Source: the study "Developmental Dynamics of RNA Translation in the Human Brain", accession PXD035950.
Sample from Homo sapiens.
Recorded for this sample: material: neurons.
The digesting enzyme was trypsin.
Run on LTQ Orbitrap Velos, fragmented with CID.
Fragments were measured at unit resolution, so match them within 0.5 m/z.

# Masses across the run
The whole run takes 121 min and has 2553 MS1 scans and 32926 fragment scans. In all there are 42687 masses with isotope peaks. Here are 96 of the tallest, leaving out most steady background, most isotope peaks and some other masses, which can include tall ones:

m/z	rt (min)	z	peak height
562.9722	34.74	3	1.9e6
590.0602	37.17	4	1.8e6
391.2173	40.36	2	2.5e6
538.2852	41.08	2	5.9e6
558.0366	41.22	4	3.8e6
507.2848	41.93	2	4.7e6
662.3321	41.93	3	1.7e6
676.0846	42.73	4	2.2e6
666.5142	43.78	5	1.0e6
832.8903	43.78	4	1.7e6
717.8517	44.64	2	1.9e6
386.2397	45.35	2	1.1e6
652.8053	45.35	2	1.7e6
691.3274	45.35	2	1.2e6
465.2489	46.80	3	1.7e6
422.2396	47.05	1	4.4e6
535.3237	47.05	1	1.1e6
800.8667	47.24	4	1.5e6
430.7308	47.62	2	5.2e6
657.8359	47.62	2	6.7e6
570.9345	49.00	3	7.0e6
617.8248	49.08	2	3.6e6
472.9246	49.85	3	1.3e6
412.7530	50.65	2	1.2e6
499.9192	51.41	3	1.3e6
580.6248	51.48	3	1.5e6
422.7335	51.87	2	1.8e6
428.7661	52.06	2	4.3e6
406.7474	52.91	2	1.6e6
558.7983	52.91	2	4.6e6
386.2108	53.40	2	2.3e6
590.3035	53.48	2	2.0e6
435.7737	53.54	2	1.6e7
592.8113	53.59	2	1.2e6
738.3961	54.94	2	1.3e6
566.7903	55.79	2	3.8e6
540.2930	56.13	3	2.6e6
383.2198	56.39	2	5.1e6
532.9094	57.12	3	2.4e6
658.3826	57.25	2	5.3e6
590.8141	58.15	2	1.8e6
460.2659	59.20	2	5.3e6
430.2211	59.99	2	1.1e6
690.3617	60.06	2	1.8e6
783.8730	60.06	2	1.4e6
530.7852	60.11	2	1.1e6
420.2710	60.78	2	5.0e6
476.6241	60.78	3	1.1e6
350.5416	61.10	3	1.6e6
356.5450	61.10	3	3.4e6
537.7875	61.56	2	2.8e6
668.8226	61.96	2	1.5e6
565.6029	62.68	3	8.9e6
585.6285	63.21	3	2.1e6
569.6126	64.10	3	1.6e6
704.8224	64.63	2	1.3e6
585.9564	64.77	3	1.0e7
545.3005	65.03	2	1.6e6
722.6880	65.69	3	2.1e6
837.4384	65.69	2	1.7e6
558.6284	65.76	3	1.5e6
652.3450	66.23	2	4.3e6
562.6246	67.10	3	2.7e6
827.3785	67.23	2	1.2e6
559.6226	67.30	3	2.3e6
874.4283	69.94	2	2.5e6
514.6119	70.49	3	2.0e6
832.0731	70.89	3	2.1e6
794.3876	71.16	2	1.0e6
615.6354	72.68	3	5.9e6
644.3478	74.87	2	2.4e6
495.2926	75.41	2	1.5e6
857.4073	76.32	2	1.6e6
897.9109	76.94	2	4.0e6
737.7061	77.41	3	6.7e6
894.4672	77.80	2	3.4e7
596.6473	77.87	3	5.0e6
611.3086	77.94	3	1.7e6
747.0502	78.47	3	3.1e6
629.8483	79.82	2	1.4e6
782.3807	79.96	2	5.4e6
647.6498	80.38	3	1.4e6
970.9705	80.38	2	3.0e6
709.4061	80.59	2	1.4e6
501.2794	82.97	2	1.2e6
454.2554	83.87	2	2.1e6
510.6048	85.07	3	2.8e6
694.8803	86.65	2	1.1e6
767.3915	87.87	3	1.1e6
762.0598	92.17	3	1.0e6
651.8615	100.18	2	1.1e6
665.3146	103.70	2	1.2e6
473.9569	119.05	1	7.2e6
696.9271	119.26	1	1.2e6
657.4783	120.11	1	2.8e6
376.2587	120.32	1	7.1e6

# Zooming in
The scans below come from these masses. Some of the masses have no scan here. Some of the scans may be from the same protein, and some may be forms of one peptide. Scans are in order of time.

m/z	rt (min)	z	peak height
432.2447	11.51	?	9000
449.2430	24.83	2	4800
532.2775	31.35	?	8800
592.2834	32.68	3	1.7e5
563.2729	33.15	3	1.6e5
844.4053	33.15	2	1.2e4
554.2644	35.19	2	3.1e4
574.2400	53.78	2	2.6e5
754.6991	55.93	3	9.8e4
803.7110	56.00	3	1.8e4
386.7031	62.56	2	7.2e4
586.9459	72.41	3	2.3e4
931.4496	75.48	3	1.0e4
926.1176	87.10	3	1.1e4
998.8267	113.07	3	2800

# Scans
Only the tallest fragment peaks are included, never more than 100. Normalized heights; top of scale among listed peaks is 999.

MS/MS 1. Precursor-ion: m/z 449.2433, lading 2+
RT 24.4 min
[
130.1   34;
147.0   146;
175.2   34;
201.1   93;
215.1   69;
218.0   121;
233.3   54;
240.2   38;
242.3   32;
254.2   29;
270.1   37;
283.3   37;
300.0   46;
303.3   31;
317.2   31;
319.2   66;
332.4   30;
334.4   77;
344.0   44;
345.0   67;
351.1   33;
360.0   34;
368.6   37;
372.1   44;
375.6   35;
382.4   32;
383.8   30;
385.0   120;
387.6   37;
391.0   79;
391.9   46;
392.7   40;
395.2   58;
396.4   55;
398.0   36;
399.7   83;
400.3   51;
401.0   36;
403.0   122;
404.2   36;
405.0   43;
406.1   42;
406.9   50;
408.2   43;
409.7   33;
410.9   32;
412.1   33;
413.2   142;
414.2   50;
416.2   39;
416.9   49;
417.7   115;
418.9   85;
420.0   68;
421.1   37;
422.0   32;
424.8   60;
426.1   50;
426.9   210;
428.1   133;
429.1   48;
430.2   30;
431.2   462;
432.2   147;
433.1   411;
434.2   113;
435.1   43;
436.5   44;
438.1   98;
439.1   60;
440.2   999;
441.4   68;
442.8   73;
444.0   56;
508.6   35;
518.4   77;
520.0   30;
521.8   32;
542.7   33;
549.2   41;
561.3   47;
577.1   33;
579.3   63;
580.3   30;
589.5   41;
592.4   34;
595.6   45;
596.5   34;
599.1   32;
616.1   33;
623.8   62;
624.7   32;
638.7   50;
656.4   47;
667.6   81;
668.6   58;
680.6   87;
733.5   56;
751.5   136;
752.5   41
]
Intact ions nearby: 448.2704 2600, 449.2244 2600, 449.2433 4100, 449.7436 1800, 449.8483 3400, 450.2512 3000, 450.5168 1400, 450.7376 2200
ID: IQHSITAQ
Reliability: 95%
From: Nuclear transport factor 2 (NUTF2, P61970)
Explained peaks: 147.0 y1 | 201.1 y2-NH3 | 218.0 y2 | 432.2 y4 | 440.2 precursor-H2O++ | 561.3 b5-H2O | 579.3 b5 | 580.3 b5 isotope | 751.5 b7 | 752.5 b7 isotope

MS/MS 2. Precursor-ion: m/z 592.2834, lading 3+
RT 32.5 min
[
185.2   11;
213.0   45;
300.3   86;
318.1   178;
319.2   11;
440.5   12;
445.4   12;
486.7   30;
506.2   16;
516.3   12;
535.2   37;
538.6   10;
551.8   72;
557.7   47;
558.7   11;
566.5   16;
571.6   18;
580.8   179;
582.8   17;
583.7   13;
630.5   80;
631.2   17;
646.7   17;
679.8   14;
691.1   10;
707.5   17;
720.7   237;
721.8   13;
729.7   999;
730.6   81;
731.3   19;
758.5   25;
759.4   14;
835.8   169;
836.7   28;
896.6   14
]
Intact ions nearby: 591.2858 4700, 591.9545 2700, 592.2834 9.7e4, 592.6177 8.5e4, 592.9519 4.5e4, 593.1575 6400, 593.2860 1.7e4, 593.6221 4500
ID: IQHSITAQDHQPTPDS
Reliability: 75%
From: Nuclear transport factor 2 (NUTF2, P61970), if the peptide is right
Explained peaks: 300.3 y3-H2O | 318.1 y3 | 486.7 b13+++ | 630.5 b11++ | 720.7 b13-H2O++ | 729.7 b13++ | 758.5 y14-H2O++ | 835.8 b15++

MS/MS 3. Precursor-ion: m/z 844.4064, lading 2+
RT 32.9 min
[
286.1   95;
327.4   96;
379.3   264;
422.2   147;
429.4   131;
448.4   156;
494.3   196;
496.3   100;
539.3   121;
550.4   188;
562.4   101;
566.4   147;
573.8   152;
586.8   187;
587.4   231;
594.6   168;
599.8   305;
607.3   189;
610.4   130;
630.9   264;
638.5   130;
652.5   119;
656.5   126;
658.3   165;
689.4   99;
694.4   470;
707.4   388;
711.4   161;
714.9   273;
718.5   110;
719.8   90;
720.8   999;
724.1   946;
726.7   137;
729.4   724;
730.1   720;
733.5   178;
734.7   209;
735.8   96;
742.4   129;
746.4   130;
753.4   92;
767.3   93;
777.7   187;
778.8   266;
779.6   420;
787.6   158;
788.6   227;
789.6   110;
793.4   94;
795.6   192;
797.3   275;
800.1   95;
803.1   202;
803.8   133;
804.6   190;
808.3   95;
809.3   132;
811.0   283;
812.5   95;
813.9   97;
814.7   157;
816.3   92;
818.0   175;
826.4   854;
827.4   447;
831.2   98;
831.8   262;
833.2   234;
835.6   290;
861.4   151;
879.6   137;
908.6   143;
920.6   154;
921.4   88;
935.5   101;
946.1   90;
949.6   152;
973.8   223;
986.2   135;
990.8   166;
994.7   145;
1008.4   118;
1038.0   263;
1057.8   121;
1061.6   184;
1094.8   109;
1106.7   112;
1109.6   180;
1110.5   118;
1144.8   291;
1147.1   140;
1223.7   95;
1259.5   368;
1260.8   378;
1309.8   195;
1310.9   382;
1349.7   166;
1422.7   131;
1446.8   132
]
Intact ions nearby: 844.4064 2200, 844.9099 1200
ID: IQHSITAQDHQPTPD
Reliability: 99%
From: Nuclear transport factor 2 (NUTF2, P61970)
Explained peaks: 379.3 b3 | 429.4 y4 | 448.4 b4-H2O | 539.3 y5-H2O | 562.4 b5-NH3 | 652.5 a6 | 694.4 y6 | 724.1 y13++ | 729.4 b13++ | 733.5 b7-H2O | 809.3 y7 | 835.6 precursor-H2O++ | 861.4 b8-H2O | 879.6 b8 | 994.7 b9 | 1008.4 y9 | 1109.6 y10 | 1110.5 y10 isotope | 1259.5 b11 | 1446.8 y13

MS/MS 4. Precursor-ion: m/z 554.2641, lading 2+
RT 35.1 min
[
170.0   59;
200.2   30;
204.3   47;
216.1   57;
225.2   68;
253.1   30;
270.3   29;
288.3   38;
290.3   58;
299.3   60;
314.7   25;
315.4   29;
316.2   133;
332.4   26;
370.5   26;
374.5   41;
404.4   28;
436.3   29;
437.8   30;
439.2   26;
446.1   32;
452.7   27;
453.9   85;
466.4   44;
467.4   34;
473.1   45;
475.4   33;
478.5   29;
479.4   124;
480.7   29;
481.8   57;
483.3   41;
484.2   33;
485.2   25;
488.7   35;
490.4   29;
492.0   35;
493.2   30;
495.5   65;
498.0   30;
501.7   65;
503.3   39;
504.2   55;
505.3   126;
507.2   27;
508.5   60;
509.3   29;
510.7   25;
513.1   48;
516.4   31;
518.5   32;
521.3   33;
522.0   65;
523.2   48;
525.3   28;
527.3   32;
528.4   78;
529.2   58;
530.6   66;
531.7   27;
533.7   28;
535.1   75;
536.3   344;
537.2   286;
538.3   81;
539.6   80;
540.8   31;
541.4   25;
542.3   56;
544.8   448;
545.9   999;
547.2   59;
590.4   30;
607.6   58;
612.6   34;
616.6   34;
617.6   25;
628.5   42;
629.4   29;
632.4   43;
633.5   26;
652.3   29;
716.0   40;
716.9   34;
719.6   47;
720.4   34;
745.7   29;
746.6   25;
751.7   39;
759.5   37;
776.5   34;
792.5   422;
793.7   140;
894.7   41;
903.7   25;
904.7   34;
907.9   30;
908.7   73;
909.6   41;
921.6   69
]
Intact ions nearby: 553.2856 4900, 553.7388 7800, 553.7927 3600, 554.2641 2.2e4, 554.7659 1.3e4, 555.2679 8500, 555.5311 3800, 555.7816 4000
ID: WEGQQFQGK
Reliability: 99%
From: Nuclear transport factor 2 (NUTF2, P61970)
Explained peaks: 204.3 y2 | 288.3 a2 | 316.2 b2 | 332.4 y3 | 479.4 y4 | 483.3 b4-H2O | 544.8 precursor-H2O++ | 776.5 b6 | 792.5 y7 | 793.7 y7 isotope | 921.6 y8

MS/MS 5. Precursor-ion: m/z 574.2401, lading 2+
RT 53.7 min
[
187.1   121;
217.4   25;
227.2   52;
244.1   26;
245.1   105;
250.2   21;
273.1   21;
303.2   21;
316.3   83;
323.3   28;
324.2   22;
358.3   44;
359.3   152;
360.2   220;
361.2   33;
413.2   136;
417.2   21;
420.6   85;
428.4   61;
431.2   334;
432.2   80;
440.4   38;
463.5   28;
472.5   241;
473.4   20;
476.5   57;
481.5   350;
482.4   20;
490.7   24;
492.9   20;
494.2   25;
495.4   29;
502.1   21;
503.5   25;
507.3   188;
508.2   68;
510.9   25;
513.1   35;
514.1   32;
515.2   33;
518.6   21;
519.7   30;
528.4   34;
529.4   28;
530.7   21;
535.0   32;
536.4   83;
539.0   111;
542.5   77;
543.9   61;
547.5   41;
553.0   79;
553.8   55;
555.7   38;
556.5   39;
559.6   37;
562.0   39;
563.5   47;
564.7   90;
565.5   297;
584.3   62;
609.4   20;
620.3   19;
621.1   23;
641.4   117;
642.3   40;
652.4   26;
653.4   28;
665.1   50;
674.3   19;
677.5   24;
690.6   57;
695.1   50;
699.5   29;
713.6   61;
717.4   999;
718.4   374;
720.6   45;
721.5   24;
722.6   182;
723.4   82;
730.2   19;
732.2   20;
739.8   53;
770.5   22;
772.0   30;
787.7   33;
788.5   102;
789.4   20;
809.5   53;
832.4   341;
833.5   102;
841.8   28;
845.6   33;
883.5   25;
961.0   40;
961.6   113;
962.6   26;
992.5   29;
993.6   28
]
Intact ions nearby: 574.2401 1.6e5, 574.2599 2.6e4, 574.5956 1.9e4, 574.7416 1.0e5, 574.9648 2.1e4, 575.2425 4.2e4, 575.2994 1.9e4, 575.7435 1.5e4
ID: ADEDPIM[+15.9949]GFH
Reliability: 99%
From: Nuclear transport factor 2 (NUTF2, P61970)
Explained peaks: 187.1 b2 | 303.2 y2 | 316.3 b3 | 359.3 y6++ | 360.2 y3 | 361.2 y3 isotope | 413.2 b4-H2O | 431.2 b4 | 432.2 b4 isotope | 472.5 y8-H2O++ | 481.5 y8++ | 507.3 y4 | 508.2 y4 isotope | 539.0 y9++ | 565.5 precursor-H2O++ | 620.3 y5 | 641.4 b6 | 642.3 b6 isotope | 717.4 y6 | 718.4 y6 isotope | 788.5 b7 | 789.4 b7 isotope | 832.4 y7 | 833.5 y7 isotope | 961.6 y8 | 962.6 y8 isotope | 992.5 b9

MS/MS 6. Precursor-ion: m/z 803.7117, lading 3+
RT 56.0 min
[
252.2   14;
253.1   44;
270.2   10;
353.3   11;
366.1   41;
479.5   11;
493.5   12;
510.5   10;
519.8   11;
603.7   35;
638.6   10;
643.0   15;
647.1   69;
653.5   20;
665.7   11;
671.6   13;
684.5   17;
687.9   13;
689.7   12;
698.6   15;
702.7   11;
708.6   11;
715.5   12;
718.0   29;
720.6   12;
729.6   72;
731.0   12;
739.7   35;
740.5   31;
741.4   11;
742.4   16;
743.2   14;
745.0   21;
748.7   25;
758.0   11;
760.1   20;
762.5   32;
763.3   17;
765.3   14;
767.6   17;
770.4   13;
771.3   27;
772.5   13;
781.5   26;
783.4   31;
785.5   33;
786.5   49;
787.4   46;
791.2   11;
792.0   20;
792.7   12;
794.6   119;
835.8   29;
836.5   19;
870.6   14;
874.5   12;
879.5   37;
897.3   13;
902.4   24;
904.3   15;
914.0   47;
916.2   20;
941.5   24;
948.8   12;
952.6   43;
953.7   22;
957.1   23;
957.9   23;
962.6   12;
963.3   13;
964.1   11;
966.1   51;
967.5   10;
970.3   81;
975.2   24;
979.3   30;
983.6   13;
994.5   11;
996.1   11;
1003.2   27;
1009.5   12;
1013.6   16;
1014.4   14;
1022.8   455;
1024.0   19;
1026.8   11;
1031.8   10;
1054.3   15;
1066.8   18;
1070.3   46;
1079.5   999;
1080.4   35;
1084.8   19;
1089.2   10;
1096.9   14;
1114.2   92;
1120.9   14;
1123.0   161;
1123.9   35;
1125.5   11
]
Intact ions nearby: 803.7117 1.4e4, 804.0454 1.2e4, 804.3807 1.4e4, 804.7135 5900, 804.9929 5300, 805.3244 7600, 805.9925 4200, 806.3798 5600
ID: IQHSITAQDHQPTPDSC[+71.0371]IISM[+15.9949]
Reliability: 99%
From: Nuclear transport factor 2 (NUTF2, P61970)
Explained peaks: 253.1 y2 | 366.1 y3 | 729.6 b13++ | 835.8 b15++ | 879.5 b8 | 916.2 y16++ | 952.6 y8 | 953.7 y8 isotope | 966.1 b17++ | 1022.8 b18++ | 1079.5 b19++ | 1123.0 b20++

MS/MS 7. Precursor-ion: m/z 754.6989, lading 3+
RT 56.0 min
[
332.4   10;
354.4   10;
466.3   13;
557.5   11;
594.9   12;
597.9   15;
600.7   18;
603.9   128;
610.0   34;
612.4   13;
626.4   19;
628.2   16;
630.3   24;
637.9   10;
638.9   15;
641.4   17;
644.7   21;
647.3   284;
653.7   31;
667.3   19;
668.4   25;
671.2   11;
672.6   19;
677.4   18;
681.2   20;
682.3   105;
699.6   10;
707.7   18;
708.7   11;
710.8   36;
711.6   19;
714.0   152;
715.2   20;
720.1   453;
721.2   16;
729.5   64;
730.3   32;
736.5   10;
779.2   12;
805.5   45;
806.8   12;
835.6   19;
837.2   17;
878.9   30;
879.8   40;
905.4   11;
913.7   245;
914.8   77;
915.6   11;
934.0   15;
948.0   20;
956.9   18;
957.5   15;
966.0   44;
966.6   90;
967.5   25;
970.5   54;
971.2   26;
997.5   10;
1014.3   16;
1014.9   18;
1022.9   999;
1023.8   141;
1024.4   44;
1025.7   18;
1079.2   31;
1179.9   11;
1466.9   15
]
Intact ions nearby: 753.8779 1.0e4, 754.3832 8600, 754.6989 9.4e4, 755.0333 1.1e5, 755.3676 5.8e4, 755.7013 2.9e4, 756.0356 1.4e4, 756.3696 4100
Compared with scan 6, this peptide measures about 147.04 Da lighter. Recurring here: that scan's b13++, b17++, b18++ and b19++. Moved by the same mass: scan 6's y8 to 805.5 (y7 here).
ID: IQHSITAQDHQPTPDSC[+71.0371]IIS
Reliability: 99%
From: Nuclear transport factor 2 (NUTF2, P61970)
Explained peaks: 630.3 b11++ | 682.3 b18+++ | 714.0 b19-H2O+++ or b19-NH3+++ | 720.1 b19+++ | 729.5 b13++ | 805.5 y7 | 878.9 b16++ | 966.0 b17++ | 1022.9 b18++ | 1079.2 b19++

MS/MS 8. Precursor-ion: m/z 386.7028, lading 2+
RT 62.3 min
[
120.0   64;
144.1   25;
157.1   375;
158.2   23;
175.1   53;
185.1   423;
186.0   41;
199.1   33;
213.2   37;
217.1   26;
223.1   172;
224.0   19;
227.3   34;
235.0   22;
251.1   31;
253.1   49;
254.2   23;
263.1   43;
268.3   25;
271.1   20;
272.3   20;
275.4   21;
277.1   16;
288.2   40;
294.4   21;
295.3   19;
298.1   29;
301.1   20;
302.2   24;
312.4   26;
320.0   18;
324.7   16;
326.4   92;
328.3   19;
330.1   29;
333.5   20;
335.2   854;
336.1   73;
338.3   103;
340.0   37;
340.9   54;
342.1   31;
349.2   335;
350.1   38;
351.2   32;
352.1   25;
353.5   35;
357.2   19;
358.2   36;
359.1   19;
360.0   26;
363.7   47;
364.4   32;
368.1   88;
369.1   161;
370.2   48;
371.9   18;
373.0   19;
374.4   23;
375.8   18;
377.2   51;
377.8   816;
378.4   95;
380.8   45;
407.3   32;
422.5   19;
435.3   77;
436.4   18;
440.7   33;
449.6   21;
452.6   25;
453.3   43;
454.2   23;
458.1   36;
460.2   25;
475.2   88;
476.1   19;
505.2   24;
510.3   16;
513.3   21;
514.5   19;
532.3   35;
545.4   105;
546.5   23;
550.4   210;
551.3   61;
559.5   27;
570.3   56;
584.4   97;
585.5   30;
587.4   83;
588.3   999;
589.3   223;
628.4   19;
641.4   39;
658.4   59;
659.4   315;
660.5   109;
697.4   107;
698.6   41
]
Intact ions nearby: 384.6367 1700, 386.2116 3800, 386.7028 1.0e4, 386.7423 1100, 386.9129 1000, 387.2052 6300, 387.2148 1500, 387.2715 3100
ID: LALHN[+0.9840]FG
Reliability: 99%
From: Nuclear transport factor 2 (NUTF2, P61970)
Explained peaks: 157.1 a2 | 185.1 b2 | 223.1 y2 | 338.3 y3 | 349.2 b6++ | 377.8 precursor-H2O++ | 435.3 b4 | 436.4 b4 isotope | 475.2 y4 | 476.1 y4 isotope | 550.4 b5 | 551.3 b5 isotope | 588.3 y5 | 589.3 y5 isotope | 659.4 y6 | 660.5 y6 isotope | 697.4 b6 | 698.6 b6 isotope

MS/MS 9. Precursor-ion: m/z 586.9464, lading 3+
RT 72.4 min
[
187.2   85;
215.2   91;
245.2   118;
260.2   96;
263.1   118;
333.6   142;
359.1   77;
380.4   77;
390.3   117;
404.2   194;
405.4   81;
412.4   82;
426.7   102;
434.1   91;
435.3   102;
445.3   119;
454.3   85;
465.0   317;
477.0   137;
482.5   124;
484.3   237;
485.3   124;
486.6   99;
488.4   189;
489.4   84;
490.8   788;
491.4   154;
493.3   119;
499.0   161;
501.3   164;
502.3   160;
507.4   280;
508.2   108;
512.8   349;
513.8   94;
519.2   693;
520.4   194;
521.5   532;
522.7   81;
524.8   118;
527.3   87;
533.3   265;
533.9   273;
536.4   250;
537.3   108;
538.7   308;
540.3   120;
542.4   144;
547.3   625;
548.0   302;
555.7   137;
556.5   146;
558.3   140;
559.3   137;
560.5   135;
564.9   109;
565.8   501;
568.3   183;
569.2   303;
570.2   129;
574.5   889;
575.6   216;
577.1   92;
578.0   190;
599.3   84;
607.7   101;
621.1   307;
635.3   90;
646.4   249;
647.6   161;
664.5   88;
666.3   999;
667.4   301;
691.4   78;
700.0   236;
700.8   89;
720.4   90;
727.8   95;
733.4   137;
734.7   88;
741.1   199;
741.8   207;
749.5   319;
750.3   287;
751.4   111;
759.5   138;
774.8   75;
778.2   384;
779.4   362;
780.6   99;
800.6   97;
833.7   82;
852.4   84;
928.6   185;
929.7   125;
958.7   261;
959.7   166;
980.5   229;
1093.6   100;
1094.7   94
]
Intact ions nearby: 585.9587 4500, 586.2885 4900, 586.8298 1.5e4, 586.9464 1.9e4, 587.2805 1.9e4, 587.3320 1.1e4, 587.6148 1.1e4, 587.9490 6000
ID: FIQHYYQLFDNDR
Reliability: 99%
From: Nuclear transport factor 2 (NUTF2, P61970)
Explained peaks: 390.3 y6++ | 404.2 y3 | 426.7 b6++ | 454.3 y7++ | 490.8 b7++ | 519.2 y4 | 547.3 b8++ | 621.1 b9++ | 666.3 y5 | 667.4 y5 isotope | 852.4 b6 | 980.5 b7 | 1093.6 b8

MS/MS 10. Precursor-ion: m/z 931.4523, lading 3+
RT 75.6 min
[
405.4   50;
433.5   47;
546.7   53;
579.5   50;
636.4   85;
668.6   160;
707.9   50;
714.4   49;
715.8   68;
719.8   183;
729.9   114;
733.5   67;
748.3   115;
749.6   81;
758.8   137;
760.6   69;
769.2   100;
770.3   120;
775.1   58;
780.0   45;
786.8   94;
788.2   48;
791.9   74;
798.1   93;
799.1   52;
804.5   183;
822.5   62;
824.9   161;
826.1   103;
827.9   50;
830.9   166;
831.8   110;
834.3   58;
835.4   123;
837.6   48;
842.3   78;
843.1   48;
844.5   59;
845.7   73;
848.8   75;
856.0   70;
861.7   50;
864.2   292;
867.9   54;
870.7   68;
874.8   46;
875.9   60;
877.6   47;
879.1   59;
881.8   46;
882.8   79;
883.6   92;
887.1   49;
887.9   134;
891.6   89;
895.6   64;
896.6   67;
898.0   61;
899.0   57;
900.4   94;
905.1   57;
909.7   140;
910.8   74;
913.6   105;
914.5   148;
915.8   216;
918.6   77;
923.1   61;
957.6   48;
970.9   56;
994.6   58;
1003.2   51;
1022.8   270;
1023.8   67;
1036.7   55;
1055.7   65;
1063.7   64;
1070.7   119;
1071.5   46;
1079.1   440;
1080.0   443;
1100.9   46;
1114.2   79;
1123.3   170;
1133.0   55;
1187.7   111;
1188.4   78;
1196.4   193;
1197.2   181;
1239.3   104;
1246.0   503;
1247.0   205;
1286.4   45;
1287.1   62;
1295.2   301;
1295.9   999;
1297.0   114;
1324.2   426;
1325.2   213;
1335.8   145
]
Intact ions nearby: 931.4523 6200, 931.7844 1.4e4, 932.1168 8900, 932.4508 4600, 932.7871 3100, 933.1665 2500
Compared with scan 6, the neutral mass is about 383.22 Da heavier. The peaks in common include scan 6's b15++, b18++ and b19++. Shifted by that mass: that scan's y2 to 636.4 (y6 here), y3 to 749.6 (y7 here), y8 to 1335.8 (y12 here).
ID: IQHSITAQDHQPTPDSC[+71.0371]IISM[+15.9949]VVGQ
Reliability: 75%
From: Nuclear transport factor 2 (NUTF2, P61970), if the peptide is right
Explained peaks: 579.5 b5 | 636.4 y6 | 749.6 y7 | 830.9 b22+++ | 835.4 b15++ | 879.1 b16++ | 900.4 y16++ | 994.6 b9 | 1022.8 b18++ | 1079.1 b19++ | 1196.4 b21++ | 1246.0 b22++ | 1295.2 b23++ | 1335.8 y12

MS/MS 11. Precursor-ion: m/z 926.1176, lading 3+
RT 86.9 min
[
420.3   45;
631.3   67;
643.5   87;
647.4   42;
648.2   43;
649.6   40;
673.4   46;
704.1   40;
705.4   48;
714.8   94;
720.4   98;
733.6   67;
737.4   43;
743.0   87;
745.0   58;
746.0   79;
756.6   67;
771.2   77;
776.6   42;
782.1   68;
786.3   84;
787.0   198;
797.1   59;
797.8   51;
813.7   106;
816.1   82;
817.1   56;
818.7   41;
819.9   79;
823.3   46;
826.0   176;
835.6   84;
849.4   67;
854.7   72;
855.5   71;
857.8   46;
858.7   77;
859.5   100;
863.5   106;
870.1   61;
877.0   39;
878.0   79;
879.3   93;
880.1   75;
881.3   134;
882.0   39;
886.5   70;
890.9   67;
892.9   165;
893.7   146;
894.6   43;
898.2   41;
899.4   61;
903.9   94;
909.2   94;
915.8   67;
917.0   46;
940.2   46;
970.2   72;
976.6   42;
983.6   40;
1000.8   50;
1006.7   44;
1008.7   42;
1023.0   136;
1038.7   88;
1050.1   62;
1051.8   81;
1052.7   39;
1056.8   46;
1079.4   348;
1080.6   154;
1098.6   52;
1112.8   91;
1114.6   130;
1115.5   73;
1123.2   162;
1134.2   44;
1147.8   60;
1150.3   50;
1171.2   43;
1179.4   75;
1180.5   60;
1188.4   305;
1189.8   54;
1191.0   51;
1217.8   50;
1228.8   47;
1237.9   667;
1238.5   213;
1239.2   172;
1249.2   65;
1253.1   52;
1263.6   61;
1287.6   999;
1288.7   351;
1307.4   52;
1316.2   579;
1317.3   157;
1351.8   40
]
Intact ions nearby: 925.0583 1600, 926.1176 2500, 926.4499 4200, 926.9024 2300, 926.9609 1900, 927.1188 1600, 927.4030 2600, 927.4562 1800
ID: unknown

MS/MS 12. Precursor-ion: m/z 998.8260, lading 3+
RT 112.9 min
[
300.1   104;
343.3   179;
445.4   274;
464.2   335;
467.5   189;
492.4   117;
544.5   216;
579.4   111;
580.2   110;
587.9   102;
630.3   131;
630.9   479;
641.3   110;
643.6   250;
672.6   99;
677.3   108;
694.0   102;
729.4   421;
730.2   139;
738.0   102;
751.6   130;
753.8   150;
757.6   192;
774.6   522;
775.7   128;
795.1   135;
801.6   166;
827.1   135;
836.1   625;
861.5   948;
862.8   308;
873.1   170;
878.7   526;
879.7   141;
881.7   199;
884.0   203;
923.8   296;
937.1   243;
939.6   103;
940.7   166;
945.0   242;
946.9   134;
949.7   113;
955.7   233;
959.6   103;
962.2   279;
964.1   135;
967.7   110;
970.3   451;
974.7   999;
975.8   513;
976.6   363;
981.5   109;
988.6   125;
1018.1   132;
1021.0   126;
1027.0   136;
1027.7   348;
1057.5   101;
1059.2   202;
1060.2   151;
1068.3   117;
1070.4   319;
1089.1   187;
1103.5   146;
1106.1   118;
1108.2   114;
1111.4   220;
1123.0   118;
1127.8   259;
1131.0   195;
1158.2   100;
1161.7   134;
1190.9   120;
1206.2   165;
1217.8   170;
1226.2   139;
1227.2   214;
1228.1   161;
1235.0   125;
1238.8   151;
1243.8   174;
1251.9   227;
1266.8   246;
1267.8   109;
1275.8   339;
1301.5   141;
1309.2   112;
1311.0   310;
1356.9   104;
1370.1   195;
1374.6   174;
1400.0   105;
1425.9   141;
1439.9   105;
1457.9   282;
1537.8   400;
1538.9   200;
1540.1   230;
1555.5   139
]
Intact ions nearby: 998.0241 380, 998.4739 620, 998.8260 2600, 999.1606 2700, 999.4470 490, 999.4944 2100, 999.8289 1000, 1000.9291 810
ID: IQHSITAQDHQPTPDSC[+47.9847]IISMVVGQLK
Reliability: 85%
From: Nuclear transport factor 2 (NUTF2, P61970)
Explained peaks: 445.4 y4 | 544.5 y5 | 643.6 y6 | 729.4 b13++ | 751.6 b7 | 757.6 y7-NH3 | 774.6 y7 | 775.7 y7 isotope | 861.5 y8 | 974.7 y9 | 975.8 y9 isotope | 1111.4 b20++ | 1123.0 y20++ | 1158.2 y21++ | 1226.2 b22++ | 1238.8 y11 | 1275.8 b23++ | 1457.9 b13 | 1537.8 y14 | 1538.9 y14 isotope

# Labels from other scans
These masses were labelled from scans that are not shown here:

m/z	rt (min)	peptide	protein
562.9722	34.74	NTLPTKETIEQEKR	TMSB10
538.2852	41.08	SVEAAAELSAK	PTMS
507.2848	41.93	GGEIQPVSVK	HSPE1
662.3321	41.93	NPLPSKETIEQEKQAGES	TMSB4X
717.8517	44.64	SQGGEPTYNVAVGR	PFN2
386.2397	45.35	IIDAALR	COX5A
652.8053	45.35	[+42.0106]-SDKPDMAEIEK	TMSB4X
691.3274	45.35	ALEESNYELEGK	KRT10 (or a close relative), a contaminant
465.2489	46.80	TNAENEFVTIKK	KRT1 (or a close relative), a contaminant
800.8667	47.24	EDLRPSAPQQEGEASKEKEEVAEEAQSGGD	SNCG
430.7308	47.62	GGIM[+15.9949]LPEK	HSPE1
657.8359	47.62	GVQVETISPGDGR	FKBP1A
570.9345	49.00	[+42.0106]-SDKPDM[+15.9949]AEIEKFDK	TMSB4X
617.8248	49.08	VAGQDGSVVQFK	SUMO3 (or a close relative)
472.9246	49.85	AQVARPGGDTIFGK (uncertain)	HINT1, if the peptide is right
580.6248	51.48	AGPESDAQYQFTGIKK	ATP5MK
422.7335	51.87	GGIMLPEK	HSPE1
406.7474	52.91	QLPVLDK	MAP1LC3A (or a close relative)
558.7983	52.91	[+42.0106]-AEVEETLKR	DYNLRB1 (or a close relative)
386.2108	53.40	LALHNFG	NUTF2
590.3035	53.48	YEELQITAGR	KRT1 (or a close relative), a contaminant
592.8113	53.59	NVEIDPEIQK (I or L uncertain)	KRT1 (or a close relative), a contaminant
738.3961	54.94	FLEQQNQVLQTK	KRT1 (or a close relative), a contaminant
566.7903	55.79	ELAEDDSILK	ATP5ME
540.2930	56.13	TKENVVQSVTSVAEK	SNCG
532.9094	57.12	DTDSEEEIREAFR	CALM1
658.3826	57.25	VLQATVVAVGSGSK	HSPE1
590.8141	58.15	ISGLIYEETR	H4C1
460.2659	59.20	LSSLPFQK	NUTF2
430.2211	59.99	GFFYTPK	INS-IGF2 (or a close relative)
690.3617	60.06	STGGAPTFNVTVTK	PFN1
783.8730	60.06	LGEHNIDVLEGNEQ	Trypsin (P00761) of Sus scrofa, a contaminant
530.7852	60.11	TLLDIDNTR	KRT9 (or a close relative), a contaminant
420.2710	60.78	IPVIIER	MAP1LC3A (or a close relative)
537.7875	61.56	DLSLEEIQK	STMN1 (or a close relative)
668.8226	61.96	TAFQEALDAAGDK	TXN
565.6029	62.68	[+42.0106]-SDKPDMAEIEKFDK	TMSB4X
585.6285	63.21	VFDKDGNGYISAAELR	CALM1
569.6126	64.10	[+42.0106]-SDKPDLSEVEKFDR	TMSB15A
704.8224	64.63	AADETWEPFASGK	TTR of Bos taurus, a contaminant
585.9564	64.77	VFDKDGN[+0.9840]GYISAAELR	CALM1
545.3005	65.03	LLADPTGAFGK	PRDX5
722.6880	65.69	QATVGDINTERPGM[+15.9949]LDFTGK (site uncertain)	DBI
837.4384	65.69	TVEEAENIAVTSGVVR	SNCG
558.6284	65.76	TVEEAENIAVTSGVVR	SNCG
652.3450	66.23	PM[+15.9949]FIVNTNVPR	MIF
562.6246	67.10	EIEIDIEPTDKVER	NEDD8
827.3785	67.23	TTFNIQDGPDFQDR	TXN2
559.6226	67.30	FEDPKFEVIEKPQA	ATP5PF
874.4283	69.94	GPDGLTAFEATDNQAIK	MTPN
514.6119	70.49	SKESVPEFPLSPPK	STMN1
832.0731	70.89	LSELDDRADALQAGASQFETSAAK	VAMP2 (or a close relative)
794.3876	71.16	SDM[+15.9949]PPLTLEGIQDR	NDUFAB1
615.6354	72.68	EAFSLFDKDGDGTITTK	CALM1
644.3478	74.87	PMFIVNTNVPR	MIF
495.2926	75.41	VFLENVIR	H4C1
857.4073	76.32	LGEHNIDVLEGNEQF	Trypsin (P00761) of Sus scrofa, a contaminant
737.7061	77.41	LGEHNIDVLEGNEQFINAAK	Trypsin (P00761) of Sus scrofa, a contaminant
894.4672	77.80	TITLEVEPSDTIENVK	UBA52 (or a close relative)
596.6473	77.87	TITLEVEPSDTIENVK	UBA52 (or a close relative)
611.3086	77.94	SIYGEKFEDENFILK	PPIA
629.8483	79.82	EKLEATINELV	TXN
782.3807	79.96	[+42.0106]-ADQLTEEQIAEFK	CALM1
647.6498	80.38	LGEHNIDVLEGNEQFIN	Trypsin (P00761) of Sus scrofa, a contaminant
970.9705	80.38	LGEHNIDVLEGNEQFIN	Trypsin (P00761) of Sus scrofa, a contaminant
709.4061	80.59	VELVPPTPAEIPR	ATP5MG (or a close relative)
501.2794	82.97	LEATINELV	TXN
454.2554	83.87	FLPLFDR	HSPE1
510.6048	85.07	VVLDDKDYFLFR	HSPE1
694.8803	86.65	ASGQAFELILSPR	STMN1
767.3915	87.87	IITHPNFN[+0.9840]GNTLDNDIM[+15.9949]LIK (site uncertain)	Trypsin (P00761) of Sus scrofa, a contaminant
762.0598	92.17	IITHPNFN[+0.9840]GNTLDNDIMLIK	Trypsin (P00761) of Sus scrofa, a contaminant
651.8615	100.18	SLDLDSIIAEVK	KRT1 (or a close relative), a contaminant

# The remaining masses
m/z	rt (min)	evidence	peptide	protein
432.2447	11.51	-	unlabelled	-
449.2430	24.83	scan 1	IQHSITAQ	NUTF2
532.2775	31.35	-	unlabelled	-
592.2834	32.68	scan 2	IQHSITAQDHQPTPDS (uncertain)	NUTF2, if the peptide is right
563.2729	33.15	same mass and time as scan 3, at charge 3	IQHSITAQDHQPTPD	NUTF2
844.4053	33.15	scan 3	IQHSITAQDHQPTPD	NUTF2
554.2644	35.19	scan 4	WEGQQFQGK	NUTF2
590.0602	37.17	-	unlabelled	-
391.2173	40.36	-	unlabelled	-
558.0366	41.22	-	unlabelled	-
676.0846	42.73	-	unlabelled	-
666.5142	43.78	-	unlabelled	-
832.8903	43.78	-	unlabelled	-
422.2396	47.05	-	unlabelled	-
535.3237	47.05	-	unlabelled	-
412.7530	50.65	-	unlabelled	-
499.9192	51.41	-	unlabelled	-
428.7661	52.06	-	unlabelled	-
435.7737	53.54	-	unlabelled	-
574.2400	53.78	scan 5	ADEDPIM[+15.9949]GFH	NUTF2
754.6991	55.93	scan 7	IQHSITAQDHQPTPDSC[+71.0371]IIS	NUTF2
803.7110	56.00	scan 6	IQHSITAQDHQPTPDSC[+71.0371]IISM[+15.9949]	NUTF2
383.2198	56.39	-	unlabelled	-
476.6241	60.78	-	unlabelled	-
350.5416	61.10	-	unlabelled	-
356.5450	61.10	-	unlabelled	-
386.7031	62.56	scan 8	LALHN[+0.9840]FG	NUTF2
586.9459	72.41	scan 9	FIQHYYQLFDNDR	NUTF2
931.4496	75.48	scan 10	IQHSITAQDHQPTPDSC[+71.0371]IISM[+15.9949]VVGQ (uncertain)	NUTF2, if the peptide is right
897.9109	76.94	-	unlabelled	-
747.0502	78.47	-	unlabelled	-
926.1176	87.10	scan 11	unlabelled	-
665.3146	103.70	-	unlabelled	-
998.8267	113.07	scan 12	IQHSITAQDHQPTPDSC[+47.9847]IISMVVGQLK	NUTF2
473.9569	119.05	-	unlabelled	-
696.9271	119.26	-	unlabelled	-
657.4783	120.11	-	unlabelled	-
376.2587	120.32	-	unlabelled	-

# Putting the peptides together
- Scans 1, 3, 4, 5, 6, 7, 8, 9 and 12: 9 peptides of Nuclear transport factor 2 (NUTF2, P61970). These scans cover residues 14-26, 41-49, 64-100 and 121-127 of its 127 residues. Scans 2 and 10 may belong here too.